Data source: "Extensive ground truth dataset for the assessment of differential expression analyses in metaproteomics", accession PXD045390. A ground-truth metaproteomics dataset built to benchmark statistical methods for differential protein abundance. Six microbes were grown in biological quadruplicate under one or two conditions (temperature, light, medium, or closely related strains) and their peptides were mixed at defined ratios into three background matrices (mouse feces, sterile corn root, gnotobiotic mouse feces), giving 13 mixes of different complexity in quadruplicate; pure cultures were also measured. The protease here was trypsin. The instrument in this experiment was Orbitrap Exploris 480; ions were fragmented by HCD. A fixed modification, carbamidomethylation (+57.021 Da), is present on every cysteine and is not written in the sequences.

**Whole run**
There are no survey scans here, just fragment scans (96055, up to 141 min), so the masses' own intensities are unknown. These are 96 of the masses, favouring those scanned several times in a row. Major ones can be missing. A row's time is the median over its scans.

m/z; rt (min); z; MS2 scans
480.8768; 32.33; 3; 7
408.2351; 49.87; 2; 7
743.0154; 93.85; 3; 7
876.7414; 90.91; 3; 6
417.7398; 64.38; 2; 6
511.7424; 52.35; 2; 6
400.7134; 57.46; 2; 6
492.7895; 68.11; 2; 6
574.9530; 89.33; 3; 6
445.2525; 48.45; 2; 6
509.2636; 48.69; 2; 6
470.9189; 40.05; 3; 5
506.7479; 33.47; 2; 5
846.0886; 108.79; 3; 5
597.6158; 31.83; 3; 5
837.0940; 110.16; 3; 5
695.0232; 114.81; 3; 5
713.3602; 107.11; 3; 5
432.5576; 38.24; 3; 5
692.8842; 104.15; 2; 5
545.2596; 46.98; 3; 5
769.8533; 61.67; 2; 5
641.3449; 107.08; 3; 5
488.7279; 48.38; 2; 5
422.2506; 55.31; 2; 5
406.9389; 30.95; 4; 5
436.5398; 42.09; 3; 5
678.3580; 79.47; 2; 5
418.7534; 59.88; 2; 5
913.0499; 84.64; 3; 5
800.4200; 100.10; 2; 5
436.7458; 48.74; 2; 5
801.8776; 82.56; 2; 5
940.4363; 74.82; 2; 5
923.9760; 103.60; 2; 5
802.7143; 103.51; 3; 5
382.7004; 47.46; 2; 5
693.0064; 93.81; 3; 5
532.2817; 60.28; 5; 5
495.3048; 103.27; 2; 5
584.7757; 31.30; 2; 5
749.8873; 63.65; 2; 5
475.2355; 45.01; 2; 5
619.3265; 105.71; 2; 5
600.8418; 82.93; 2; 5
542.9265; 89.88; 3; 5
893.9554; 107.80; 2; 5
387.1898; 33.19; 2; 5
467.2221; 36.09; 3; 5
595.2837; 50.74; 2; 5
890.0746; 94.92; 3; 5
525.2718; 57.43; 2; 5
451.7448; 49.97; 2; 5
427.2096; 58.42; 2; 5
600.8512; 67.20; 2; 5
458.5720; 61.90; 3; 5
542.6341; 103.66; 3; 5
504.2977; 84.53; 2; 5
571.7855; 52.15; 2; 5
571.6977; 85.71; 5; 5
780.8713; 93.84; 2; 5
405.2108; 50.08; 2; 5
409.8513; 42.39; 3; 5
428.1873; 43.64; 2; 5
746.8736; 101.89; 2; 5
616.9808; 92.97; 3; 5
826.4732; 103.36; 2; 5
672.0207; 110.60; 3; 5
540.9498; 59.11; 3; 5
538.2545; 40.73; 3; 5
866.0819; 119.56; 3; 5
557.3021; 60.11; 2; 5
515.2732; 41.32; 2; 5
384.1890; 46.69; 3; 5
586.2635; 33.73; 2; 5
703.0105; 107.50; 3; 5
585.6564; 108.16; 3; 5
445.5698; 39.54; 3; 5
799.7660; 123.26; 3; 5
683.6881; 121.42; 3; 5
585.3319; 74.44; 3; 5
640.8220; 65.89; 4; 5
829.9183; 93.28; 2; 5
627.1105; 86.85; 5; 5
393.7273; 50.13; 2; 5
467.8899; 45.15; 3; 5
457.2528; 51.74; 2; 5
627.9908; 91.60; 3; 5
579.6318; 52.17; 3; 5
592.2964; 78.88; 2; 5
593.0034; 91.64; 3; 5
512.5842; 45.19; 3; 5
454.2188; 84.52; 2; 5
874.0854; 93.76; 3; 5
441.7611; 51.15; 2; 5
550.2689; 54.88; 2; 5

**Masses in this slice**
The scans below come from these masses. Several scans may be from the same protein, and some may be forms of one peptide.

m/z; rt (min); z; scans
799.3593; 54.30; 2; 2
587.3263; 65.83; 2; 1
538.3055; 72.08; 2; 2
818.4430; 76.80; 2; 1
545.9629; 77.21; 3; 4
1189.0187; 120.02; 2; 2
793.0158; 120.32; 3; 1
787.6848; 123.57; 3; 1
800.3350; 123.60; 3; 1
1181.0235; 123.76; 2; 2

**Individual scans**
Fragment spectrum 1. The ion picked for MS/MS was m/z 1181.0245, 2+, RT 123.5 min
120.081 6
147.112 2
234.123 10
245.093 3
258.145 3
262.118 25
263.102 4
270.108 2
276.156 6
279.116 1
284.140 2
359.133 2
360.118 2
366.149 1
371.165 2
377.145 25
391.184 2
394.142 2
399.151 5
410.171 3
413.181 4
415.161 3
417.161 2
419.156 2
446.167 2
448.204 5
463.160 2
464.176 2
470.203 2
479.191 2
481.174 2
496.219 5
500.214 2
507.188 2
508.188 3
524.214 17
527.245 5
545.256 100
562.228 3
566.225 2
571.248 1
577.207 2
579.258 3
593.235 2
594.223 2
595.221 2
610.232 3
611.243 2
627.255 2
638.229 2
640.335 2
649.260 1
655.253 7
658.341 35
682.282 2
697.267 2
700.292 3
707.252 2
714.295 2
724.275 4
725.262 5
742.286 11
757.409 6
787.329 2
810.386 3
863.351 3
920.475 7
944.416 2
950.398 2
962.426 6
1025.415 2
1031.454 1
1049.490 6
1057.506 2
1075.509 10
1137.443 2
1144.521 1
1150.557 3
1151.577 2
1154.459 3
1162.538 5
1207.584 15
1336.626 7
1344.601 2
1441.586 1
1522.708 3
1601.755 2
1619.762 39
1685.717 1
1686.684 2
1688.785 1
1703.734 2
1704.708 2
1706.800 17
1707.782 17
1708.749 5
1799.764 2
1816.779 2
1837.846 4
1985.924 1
Candidate peptides:
  NFDFMSPWEGTEYVLPGDEK (0.99)
From: NADH-quinone oxidoreductase subunit C (nuoC, Q1MIL3, Rhizobium johnstonii)
Marked peaks: 147.11 [y(1)] | 276.16 [y(2)] | 391.18 [y(3)] | 448.20 [y(4)] | 545.26 [y(5)] | 658.34 [y(6)] | 757.41 [y(7)] | 920.48 [y(8)] | 1150.56 [y(10)] | 1207.58 [y(11)] | 1336.63 [y(12)] | 1522.71 [y(13)] | 1619.76 [y(14)] | 810.39 [y(14)++] | 1706.80 [y(15)] | 1837.85 [y(16)] | 262.12 [b(2)] | 377.15 [b(3)] | 524.21 [b(4)] | 655.25 [b(5)] | 742.29 [b(6)] | 1025.42 [b(8)] | 1154.46 [b(9)] | 1441.59 [b(12)] | 1816.78 [b(15)] | 258.15 [y(2)-H2O] | 527.25 [y(5)-H2O] | 640.34 [y(6)-H2O] | 1601.76 [y(14)-H2O] | 1688.79 [y(15)-H2O] | 245.09 [b(2)-NH3] | 359.13 [b(3)-H2O] | 360.12 [b(3)-NH3] | 507.19 [b(4)-NH3] | 638.23 [b(5)-NH3] | 724.28 [b(6)-H2O] | 725.26 [b(6)-NH3] | 1137.44 [b(9)-NH3] | 1686.68 [b(14)-NH3] | 1799.76 [b(15)-NH3] | 234.12 [a(2)] | 496.22 [a(4)] | 627.26 [a(5)] | 714.30 [a(6)] | 263.10 [FD internal] | 270.11 [PGD internal] | 279.12 [FM internal] | 284.14 [PW internal] | 366.15 [FMS internal] | 394.14 [DFM internal] | 399.15 [PGDE internal] | 410.17 [FDF internal] | 413.18 [PWE internal] | 417.16 [EGTE internal] | 470.20 [PWEG internal] | 481.17 [DFMS internal] | 500.21 [SPWE internal] | 571.25 [PWEGT internal] | 700.29 [PWEGTE internal] | 120.08 [immonium F]

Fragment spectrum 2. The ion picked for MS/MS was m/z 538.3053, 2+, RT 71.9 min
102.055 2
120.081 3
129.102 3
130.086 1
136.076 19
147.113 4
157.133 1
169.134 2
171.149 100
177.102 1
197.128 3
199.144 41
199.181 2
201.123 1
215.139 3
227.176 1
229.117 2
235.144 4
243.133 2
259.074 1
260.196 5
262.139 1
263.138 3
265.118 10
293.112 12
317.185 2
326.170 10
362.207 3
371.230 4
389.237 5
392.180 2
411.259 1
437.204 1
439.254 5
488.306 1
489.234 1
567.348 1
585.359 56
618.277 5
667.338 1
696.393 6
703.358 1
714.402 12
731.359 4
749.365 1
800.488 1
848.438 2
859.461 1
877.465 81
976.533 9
Candidate peptides:
  VVYEPVELK (0.99)
From: NADH-quinone oxidoreductase subunit C (nuoC, Q1MIL3, Rhizobium johnstonii)
Marked peaks: 147.11 [y(1)] | 260.20 [y(2)] | 389.24 [y(3)] | 488.31 [y(4)] | 585.36 [y(5)] | 714.40 [y(6)] | 877.47 [y(7)] | 976.53 [y(8)] | 199.14 [b(2)] | 362.21 [b(3)] | 129.10 [y(1)-H2O] | 130.09 [y(1)-NH3] | 371.23 [y(3)-H2O] | 567.35 [y(5)-H2O] | 696.39 [y(6)-H2O] | 859.46 [y(7)-H2O] | 171.15 [a(2)] | 169.13 [PV-CO internal] | 197.13 [PV internal] | 201.12 [VE-CO internal] | 215.14 [EL-CO internal] | 229.12 [VE internal] | 235.14 [VY-CO internal] | 243.13 [EL internal] | 263.14 [VY internal] | 265.12 [YE-CO internal] | 293.11 [YE internal] | 326.17 [EPV internal] | 392.18 [VYE internal] | 439.25 [PVEL internal] | 489.23 [VYEP internal] | 102.06 [immonium E] | 136.08 [immonium Y]

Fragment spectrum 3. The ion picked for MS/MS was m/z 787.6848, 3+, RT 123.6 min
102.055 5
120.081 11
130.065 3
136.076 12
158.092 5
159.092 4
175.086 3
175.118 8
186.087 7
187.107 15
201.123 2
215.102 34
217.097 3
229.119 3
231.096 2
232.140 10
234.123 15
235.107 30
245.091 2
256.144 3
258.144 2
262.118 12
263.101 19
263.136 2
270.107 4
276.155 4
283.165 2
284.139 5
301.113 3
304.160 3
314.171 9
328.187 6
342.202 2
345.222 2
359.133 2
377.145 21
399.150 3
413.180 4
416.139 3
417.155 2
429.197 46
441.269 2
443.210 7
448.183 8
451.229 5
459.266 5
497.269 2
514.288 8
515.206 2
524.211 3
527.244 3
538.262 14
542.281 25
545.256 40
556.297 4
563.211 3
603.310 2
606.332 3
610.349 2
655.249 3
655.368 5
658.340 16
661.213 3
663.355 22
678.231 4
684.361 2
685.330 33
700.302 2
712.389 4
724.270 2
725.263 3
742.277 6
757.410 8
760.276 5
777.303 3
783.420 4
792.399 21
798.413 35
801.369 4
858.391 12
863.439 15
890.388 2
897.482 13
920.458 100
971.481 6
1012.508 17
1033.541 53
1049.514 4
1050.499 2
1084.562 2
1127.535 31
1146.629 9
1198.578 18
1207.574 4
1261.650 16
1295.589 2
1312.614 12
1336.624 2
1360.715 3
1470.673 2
Same neutral mass as scan 1, in a different charge state and at about the same time. Shared peaks include that scan's b(5), b(6), y(2), y(5), y(6), y(7), y(11) and y(12).
Candidate peptides:
  NFDFMSPWEGTEYVLPGDEK (0.99)
From: NADH-quinone oxidoreductase subunit C (nuoC, Q1MIL3, Rhizobium johnstonii)
Marked peaks: 276.16 [y(2)] | 545.26 [y(5)] | 658.34 [y(6)] | 757.41 [y(7)] | 1049.51 [y(9)] | 1207.57 [y(11)] | 1336.62 [y(12)] | 262.12 [b(2)] | 377.15 [b(3)] | 524.21 [b(4)] | 655.25 [b(5)] | 742.28 [b(6)] | 258.14 [y(2)-H2O] | 527.24 [y(5)-H2O] | 801.37 [y(14)-H2O++] | 245.09 [b(2)-NH3] | 359.13 [b(3)-H2O] | 724.27 [b(6)-H2O] | 725.26 [b(6)-NH3] | 234.12 [a(2)] | 270.11 [PGD internal] | 399.15 [PGDE internal] | 413.18 [PWE internal] | 102.06 [immonium E] | 120.08 [immonium F] | 136.08 [immonium Y] | 159.09 [immonium W]
Further peaks fit a co-eluting peptide: DVVDILGAEGFNIGR, 2+, precursor 787.91. Ions: 175.12 [y(1)] | 215.10 [b(2)] | 232.14 [y(2)] | 314.17 [b(3)] | 345.22 [y(3)] | 429.20 [b(4)] | 459.27 [y(4)] | 542.28 [b(5)] | 606.33 [y(5)] | 655.37 [b(6)] | 663.36 [y(6)] | 712.39 [b(7)] | 783.42 [b(8)] | 792.40 [y(7)] | 863.44 [y(8)] | 920.46 [y(9)] | 1033.54 [y(10)] | 1146.63 [y(11)] | 1261.65 [y(12)] | 1360.72 [y(13)]

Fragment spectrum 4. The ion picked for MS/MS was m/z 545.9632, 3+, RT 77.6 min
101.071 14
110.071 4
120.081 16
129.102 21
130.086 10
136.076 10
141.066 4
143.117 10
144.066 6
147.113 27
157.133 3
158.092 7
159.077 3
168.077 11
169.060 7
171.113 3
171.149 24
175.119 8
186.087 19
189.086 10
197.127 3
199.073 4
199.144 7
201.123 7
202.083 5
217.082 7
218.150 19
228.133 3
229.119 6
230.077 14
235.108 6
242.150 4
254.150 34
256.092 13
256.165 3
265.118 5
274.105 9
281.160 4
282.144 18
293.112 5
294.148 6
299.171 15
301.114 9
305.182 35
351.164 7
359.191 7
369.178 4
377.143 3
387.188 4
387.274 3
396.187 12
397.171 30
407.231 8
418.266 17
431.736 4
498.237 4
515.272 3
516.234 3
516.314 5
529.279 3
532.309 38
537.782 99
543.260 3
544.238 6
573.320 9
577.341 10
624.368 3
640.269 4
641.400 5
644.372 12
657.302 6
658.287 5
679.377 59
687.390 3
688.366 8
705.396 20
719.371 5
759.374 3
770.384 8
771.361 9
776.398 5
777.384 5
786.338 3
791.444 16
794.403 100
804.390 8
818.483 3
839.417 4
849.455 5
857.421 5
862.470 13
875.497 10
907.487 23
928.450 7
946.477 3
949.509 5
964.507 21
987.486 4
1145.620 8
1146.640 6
Compared with scan 2, this peptide measures about 560.27 Da heavier. The peaks in common include that scan's b(2). Moved by the same mass: that scan's y(3) to 949.51 (y(7) here), y(5) to 1145.62 (y(9) here).
Candidate peptides:
  VVYEPVELKQEFR (0.90)
From: NADH-quinone oxidoreductase subunit C (nuoC, Q1MIL3, Rhizobium johnstonii)
Marked peaks: 175.12 [y(1)] | 949.51 [y(7)] | 1145.62 [y(9)] | 573.32 [y(9)++] | 719.37 [y(11)++] | 199.14 [b(2)] | 158.09 [y(1)-NH3] | 171.15 [a(2)] | 101.07 [immonium Q] | 120.08 [immonium F] | 136.08 [immonium Y]
Further peaks fit a co-eluting peptide: QGIDFNLSAK, 2+, precursor 546.79. Ions: 147.11 [y(1)] | 186.09 [b(2)] | 218.15 [y(2)] | 299.17 [b(3)] | 305.18 [y(3)] | 418.27 [y(4)] | 532.31 [y(5)] | 679.38 [y(6)] | 794.40 [y(7)] | 907.49 [y(8)] | 964.51 [y(9)]

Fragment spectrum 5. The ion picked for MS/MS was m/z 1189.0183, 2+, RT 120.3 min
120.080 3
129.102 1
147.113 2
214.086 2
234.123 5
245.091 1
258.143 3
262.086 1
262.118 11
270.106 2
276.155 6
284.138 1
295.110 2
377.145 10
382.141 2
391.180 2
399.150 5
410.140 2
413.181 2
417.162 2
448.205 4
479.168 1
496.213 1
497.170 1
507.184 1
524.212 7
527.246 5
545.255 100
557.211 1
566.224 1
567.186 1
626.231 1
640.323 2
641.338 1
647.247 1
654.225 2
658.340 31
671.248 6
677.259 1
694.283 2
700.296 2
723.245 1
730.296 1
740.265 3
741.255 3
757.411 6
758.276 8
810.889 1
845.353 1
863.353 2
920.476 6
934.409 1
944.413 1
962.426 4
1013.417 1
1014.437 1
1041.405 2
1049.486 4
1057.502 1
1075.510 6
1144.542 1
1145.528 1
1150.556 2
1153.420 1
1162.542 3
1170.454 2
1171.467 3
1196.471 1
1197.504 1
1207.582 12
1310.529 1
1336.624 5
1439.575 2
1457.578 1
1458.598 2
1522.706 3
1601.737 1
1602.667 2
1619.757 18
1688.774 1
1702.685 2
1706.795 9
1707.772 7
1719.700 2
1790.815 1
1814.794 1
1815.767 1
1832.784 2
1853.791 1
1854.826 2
Relative to scan 1, the neutral mass is about 15.99 Da heavier. Recurring here: that scan's y(7), y(8), y(10), y(11), y(12), y(13), y(14) and y(15). Moved by the same mass: that scan's b(5) to 671.25, b(6) to 758.28, b(8) to 1041.41, b(9) to 1170.45, b(12) to 1457.58.
Candidate peptides:
  NFDFM(+15.99)SPWEGTEYVLPGDEK (0.99)
From: NADH-quinone oxidoreductase subunit C (nuoC, Q1MIL3, Rhizobium johnstonii)
Marked peaks: 147.11 [y(1)] | 276.16 [y(2)] | 391.18 [y(3)] | 448.21 [y(4)] | 545.26 [y(5)] | 658.34 [y(6)] | 757.41 [y(7)] | 920.48 [y(8)] | 1150.56 [y(10)] | 1207.58 [y(11)] | 1336.62 [y(12)] | 1522.71 [y(13)] | 1619.76 [y(14)] | 1706.80 [y(15)] | 262.12 [b(2)] | 377.15 [b(3)] | 524.21 [b(4)] | 671.25 [b(5)] | 758.28 [b(6)] | 1041.41 [b(8)] | 1170.45 [b(9)] | 1457.58 [b(12)] | 1719.70 [b(14)] | 1832.78 [b(15)] | 129.10 [y(1)-H2O] | 258.14 [y(2)-H2O] | 527.25 [y(5)-H2O] | 640.32 [y(6)-H2O] | 1601.74 [y(14)-H2O] | 1688.77 [y(15)-H2O] | 245.09 [b(2)-NH3] | 507.18 [b(4)-NH3] | 654.23 [b(5)-NH3] | 694.28 [b(6)-CH4SO] | 740.27 [b(6)-H2O] | 741.26 [b(6)-NH3] | 1153.42 [b(9)-NH3] | 1702.69 [b(14)-NH3] | 1815.77 [b(15)-NH3] | 234.12 [a(2)] | 1013.42 [a(8)] | 270.11 [PGD internal] | 284.14 [PW internal] | 295.11 [FM(+15.99) internal] | 382.14 [FM(+15.99)S internal] | 399.15 [PGDE internal] | 410.14 [DFM(+15.99) internal] | 413.18 [PWE internal] | 417.16 [EGTE internal] | 497.17 [DFM(+15.99)S internal] | 700.30 [PWEGTE internal] | 120.08 [immonium F] | 1171.47 [b(9) isotope]

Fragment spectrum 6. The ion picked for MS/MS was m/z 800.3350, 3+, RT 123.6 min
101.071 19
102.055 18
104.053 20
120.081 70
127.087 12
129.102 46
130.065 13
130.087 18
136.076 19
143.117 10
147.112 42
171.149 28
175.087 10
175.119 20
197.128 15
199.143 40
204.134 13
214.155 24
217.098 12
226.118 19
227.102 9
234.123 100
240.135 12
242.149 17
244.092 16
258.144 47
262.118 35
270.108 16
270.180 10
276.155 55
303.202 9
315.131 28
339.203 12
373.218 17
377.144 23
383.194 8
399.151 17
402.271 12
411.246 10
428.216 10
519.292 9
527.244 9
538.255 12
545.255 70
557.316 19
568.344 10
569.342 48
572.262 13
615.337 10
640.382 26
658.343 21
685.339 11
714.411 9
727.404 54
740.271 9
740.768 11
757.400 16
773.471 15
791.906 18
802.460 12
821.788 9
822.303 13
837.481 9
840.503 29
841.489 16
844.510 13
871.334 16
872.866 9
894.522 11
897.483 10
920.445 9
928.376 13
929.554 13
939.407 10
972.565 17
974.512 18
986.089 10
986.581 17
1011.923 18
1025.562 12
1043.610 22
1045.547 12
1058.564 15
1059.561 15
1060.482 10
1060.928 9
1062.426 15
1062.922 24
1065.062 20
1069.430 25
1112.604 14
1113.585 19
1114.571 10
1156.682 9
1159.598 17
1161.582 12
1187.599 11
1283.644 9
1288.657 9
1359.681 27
Candidate peptides:
  NFDFMSPWEGTEYVLPGDEK + a potassium ion in place of a proton (+37.956 Da) (site open) (0.40)
  none of these (0.60)
From: NADH-quinone oxidoreductase subunit C (nuoC, Q1MIL3, Rhizobium johnstonii), if the peptide is right
Marked peaks: 147.11 [y(1)] | 276.16 [y(2)] | 545.26 [y(5)] | 658.34 [y(6)] | 757.40 [y(7)] | 872.87 [y(15)++] | 1011.92 [y(17)++] | 1069.43 [y(18)++] | 262.12 [b(2)] | 377.14 [b(3)] | 129.10 [y(1)-H2O] | 130.09 [y(1)-NH3] | 258.14 [y(2)-H2O] | 527.24 [y(5)-H2O] | 1060.93 [y(18)-NH3++] | 822.30 [b(7)-NH3] | 234.12 [a(2)] | 270.11 [PGD internal] | 383.19 [LPGD internal] | 399.15 [PGDE internal] | 102.06 [immonium E] | 104.05 [immonium M] | 120.08 [immonium F] | 136.08 [immonium Y]

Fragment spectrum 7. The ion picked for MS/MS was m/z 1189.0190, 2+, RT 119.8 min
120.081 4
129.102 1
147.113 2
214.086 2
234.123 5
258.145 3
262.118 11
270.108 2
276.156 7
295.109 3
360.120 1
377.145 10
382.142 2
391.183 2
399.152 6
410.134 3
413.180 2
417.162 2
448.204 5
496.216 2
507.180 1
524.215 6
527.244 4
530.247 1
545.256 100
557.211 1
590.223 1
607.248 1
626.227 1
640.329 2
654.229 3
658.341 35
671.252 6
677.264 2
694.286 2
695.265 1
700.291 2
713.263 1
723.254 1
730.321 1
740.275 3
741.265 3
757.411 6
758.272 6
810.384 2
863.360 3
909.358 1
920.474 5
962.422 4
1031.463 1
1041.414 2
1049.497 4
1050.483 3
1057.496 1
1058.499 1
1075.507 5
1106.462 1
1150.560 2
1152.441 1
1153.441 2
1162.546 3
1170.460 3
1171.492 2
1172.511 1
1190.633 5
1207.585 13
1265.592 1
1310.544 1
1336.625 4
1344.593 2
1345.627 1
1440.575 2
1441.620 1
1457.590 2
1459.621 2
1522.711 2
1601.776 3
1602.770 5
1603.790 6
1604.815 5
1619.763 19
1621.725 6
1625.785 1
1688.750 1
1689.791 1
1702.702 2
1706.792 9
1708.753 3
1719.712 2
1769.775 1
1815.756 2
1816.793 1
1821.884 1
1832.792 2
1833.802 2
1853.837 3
Same precursor as scan 5 and at about the same time. Recurring here: scan 5's y(7), y(8), y(10), y(11), y(12), y(13), y(14) and y(15).
Candidate peptides:
  NFDFM(+15.99)SPWEGTEYVLPGDEK (0.99)
From: NADH-quinone oxidoreductase subunit C (nuoC, Q1MIL3, Rhizobium johnstonii)
Marked peaks: 147.11 [y(1)] | 276.16 [y(2)] | 391.18 [y(3)] | 448.20 [y(4)] | 545.26 [y(5)] | 658.34 [y(6)] | 757.41 [y(7)] | 920.47 [y(8)] | 1150.56 [y(10)] | 1207.59 [y(11)] | 1336.63 [y(12)] | 1522.71 [y(13)] | 1619.76 [y(14)] | 810.38 [y(14)++] | 1706.79 [y(15)] | 1853.84 [y(16)] | 262.12 [b(2)] | 377.15 [b(3)] | 524.22 [b(4)] | 671.25 [b(5)] | 758.27 [b(6)] | 1041.41 [b(8)] | 1170.46 [b(9)] | 1719.71 [b(14)] | 1832.79 [b(15)] | 129.10 [y(1)-H2O] | 258.15 [y(2)-H2O] | 527.24 [y(5)-H2O] | 640.33 [y(6)-H2O] | 360.12 [b(3)-NH3] | 507.18 [b(4)-NH3] | 607.25 [b(5)-CH4SO] | 654.23 [b(5)-NH3] | 694.29 [b(6)-CH4SO] | 740.28 [b(6)-H2O] | 741.27 [b(6)-NH3] | 1106.46 [b(9)-CH4SO] | 1152.44 [b(9)-H2O] | 1153.44 [b(9)-NH3] | 1815.76 [b(15)-NH3] | 234.12 [a(2)] | 496.22 [a(4)] | 270.11 [PGD internal] | 295.11 [FM(+15.99) internal] | 382.14 [FM(+15.99)S internal] | 399.15 [PGDE internal] | 413.18 [PWE internal] | 417.16 [EGTE internal] | 557.21 [FDFM(+15.99) internal] | 700.29 [PWEGTE internal] | 120.08 [immonium F] | 1833.80 [b(15) isotope]

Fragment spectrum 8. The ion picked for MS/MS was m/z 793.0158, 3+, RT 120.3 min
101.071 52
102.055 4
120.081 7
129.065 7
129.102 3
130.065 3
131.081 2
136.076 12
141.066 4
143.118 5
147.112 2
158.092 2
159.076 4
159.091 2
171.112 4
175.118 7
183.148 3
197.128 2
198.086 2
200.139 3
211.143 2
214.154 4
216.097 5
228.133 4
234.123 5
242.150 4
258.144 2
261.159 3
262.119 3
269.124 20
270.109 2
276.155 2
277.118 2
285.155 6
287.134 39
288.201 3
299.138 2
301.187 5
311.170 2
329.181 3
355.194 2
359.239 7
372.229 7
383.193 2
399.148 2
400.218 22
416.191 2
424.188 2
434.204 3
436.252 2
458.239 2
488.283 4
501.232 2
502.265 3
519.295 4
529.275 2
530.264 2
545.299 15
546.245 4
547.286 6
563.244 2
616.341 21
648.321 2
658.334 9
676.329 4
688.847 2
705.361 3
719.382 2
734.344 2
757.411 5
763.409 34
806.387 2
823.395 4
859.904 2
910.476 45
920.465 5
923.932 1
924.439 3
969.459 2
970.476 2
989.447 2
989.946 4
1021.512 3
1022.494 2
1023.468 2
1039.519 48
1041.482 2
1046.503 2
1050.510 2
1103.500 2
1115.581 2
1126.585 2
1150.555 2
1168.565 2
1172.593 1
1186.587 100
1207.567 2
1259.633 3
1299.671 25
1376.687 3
Same neutral mass as scan 7, at another charge. Recurring here: scan 7's b(2), y(1), y(2), y(6), y(7), y(8), y(10) and y(11).
Candidate peptides:
  NFDFM(+15.99)SPWEGTEYVLPGDEK (0.90)
From: NADH-quinone oxidoreductase subunit C (nuoC, Q1MIL3, Rhizobium johnstonii)
Marked peaks: 147.11 [y(1)] | 276.16 [y(2)] | 658.33 [y(6)] | 757.41 [y(7)] | 920.47 [y(8)] | 1150.56 [y(10)] | 1207.57 [y(11)] | 262.12 [b(2)] | 129.10 [y(1)-H2O] | 258.14 [y(2)-H2O] | 234.12 [a(2)] | 102.06 [immonium E] | 120.08 [immonium F] | 136.08 [immonium Y] | 159.09 [immonium W]
Further peaks fit a co-eluting peptide: ASQIFEFFAGEALR, 2+, precursor 793.40. Ions: 159.08 [b(2)] | 175.12 [y(1)] | 287.13 [b(3)] | 288.20 [y(2)] | 359.24 [y(3)] | 400.22 [b(4)] | 488.28 [y(4)] | 545.30 [y(5)] | 547.29 [b(5)] | 616.34 [y(6)] | 676.33 [b(6)] | 763.41 [y(7)] | 823.40 [b(7)] | 910.48 [y(8)] | 1039.52 [y(9)] | 1186.59 [y(10)] | 1299.67 [y(11)]

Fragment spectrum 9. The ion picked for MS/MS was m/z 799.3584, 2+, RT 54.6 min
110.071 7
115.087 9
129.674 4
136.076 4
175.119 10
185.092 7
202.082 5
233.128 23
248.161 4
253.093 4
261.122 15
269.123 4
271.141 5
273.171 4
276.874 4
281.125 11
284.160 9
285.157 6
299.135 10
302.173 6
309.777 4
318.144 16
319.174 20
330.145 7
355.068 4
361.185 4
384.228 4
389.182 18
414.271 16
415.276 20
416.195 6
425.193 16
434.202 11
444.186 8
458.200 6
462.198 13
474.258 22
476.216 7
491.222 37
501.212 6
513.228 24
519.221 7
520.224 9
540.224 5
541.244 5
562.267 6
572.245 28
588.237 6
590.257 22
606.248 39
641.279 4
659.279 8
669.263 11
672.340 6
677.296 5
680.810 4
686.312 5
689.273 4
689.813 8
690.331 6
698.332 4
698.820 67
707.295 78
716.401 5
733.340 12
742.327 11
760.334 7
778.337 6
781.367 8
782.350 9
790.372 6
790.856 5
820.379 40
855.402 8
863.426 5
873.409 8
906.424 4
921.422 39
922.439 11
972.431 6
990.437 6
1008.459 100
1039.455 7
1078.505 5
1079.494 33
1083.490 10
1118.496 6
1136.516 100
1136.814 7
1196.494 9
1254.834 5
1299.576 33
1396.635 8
Candidate peptides: unassigned

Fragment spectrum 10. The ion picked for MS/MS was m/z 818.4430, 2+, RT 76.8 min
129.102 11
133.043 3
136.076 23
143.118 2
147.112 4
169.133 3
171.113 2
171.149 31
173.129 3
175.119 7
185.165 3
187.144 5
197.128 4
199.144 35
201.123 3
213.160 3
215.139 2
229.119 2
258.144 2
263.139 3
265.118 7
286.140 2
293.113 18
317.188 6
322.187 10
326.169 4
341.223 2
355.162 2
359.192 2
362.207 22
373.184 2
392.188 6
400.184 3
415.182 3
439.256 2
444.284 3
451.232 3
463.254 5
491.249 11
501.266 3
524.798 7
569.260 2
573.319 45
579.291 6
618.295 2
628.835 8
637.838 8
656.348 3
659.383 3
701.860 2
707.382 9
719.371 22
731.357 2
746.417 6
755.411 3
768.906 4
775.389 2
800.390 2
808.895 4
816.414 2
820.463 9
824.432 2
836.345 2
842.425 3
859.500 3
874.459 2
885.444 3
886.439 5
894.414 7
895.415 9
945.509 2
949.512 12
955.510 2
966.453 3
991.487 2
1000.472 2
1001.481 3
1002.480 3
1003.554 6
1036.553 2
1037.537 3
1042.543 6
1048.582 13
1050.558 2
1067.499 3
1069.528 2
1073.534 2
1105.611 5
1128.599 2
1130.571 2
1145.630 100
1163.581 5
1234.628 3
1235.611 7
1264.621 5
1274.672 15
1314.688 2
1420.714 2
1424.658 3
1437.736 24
Same neutral mass as scan 4, in a different charge state. Recurring here: scan 4's b(2), y(1), y(7), y(9), y(9)++ and y(11)++.
Candidate peptides:
  VVYEPVELKQEFR (0.99)
From: NADH-quinone oxidoreductase subunit C (nuoC, Q1MIL3, Rhizobium johnstonii)
Marked peaks: 175.12 [y(1)] | 322.19 [y(2)] | 451.23 [y(3)] | 579.29 [y(4)] | 707.38 [y(5)] | 820.46 [y(6)] | 949.51 [y(7)] | 1048.58 [y(8)] | 1145.63 [y(9)] | 573.32 [y(9)++] | 1274.67 [y(10)] | 637.84 [y(10)++] | 1437.74 [y(11)] | 719.37 [y(11)++] | 768.91 [y(12)++] | 199.14 [b(2)] | 362.21 [b(3)] | 491.25 [b(4)] | 816.41 [b(7)] | 1314.69 [b(11)] | 1128.60 [y(9)-NH3] | 628.84 [y(10)-H2O++] | 1420.71 [y(11)-NH3] | 171.15 [a(2)] | 463.25 [a(4)] | 169.13 [PV-CO internal] | 197.13 [PV internal] | 201.12 [VE-CO internal] | 229.12 [VE internal] | 263.14 [VY internal] | 265.12 [YE-CO internal] | 293.11 [YE internal] | 326.17 [EPV internal] | 439.26 [PVEL internal] | 136.08 [immonium Y]

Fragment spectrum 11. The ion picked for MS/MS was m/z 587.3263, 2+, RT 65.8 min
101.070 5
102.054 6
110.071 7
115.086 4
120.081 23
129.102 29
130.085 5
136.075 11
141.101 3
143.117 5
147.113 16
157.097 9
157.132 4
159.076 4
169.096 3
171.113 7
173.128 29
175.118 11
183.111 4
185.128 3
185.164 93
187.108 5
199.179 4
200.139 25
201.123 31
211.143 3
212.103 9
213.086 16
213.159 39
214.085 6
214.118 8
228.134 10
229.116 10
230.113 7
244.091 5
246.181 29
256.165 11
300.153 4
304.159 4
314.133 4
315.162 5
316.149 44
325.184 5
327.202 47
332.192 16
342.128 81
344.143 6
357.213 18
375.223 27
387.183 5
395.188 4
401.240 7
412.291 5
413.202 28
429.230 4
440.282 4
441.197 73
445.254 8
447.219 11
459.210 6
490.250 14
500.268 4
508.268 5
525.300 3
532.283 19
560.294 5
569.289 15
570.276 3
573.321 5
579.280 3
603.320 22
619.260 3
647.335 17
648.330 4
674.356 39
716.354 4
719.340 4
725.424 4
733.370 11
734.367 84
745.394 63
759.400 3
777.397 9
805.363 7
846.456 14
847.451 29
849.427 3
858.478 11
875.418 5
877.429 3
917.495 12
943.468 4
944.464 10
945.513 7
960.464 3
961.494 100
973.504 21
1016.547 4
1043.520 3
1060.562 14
Candidate peptides: unknown
Some peaks fit a peptide that may have been co-isolated: GVVAIEENTIK, 2+, precursor 586.83. Ions: 147.11 [y(1)] | 157.10 [b(2)] | 256.17 [b(3)] | 327.20 [b(4)] | 733.37 [y(6)] | 846.46 [y(7)] | 917.50 [y(8)]

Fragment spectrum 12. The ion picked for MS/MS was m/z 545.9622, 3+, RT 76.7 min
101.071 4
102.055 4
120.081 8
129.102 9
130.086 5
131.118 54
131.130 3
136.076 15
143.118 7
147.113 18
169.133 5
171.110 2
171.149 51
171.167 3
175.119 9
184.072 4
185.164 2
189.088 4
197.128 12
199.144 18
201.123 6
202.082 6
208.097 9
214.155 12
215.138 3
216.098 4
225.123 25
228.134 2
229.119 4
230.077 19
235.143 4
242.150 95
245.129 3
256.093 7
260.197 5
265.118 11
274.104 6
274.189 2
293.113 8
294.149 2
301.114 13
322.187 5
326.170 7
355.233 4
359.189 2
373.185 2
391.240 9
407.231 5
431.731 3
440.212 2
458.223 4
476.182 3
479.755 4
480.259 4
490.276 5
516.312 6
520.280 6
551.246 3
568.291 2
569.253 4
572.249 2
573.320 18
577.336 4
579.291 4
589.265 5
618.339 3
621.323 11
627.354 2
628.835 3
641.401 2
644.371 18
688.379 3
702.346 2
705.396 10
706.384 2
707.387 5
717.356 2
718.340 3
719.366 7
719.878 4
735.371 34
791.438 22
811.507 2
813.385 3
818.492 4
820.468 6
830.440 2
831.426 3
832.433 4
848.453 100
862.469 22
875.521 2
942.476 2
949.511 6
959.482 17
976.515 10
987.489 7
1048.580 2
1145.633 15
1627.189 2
Same precursor as scan 4. Shared peaks include that scan's b(2), y(1), y(7), y(9), y(9)++ and y(11)++.
Candidate peptides:
  VVYEPVELKQEFR (0.99)
From: NADH-quinone oxidoreductase subunit C (nuoC, Q1MIL3, Rhizobium johnstonii)
Marked peaks: 175.12 [y(1)] | 322.19 [y(2)] | 579.29 [y(4)] | 707.39 [y(5)] | 820.47 [y(6)] | 949.51 [y(7)] | 1048.58 [y(8)] | 1145.63 [y(9)] | 573.32 [y(9)++] | 719.37 [y(11)++] | 199.14 [b(2)] | 628.84 [y(10)-H2O++] | 171.15 [a(2)] | 101.07 [immonium Q] | 102.06 [immonium E] | 120.08 [immonium F] | 136.08 [immonium Y]
Further peaks fit a co-eluting peptide: LQINTEMLK, 2+, precursor 545.30. Ions: 147.11 [y(1)] | 242.15 [b(2)] | 260.20 [y(2)] | 355.23 [b(3)] | 391.24 [y(3)] | 520.28 [y(4)] | 735.37 [y(6)] | 848.45 [y(7)] | 976.52 [y(8)]

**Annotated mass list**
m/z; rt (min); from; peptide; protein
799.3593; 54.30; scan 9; unlabelled; -
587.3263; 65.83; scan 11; unlabelled; -
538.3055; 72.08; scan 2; VVYEPVELK; nuoC
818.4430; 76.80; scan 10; VVYEPVELKQEFR; nuoC
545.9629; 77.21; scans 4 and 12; VVYEPVELKQEFR; nuoC
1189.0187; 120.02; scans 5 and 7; NFDFM(+15.99)SPWEGTEYVLPGDEK; nuoC
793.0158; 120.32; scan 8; NFDFM(+15.99)SPWEGTEYVLPGDEK; nuoC
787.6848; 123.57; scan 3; NFDFMSPWEGTEYVLPGDEK; nuoC
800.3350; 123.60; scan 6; NFDFMSPWEGTEYVLPGDEK + a potassium ion in place of a proton (+37.956 Da) (site open) (only a guess); nuoC, if the peptide is right
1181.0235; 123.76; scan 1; NFDFMSPWEGTEYVLPGDEK; nuoC

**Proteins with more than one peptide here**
- Scans 1, 2, 3, 4, 5, 7, 8, 10 and 12: 3 peptides of NADH-quinone oxidoreductase subunit C (nuoC, Q1MIL3, Rhizobium johnstonii). These scans cover residues 165-197 of its 200 residues. Scan 6 may belong here too.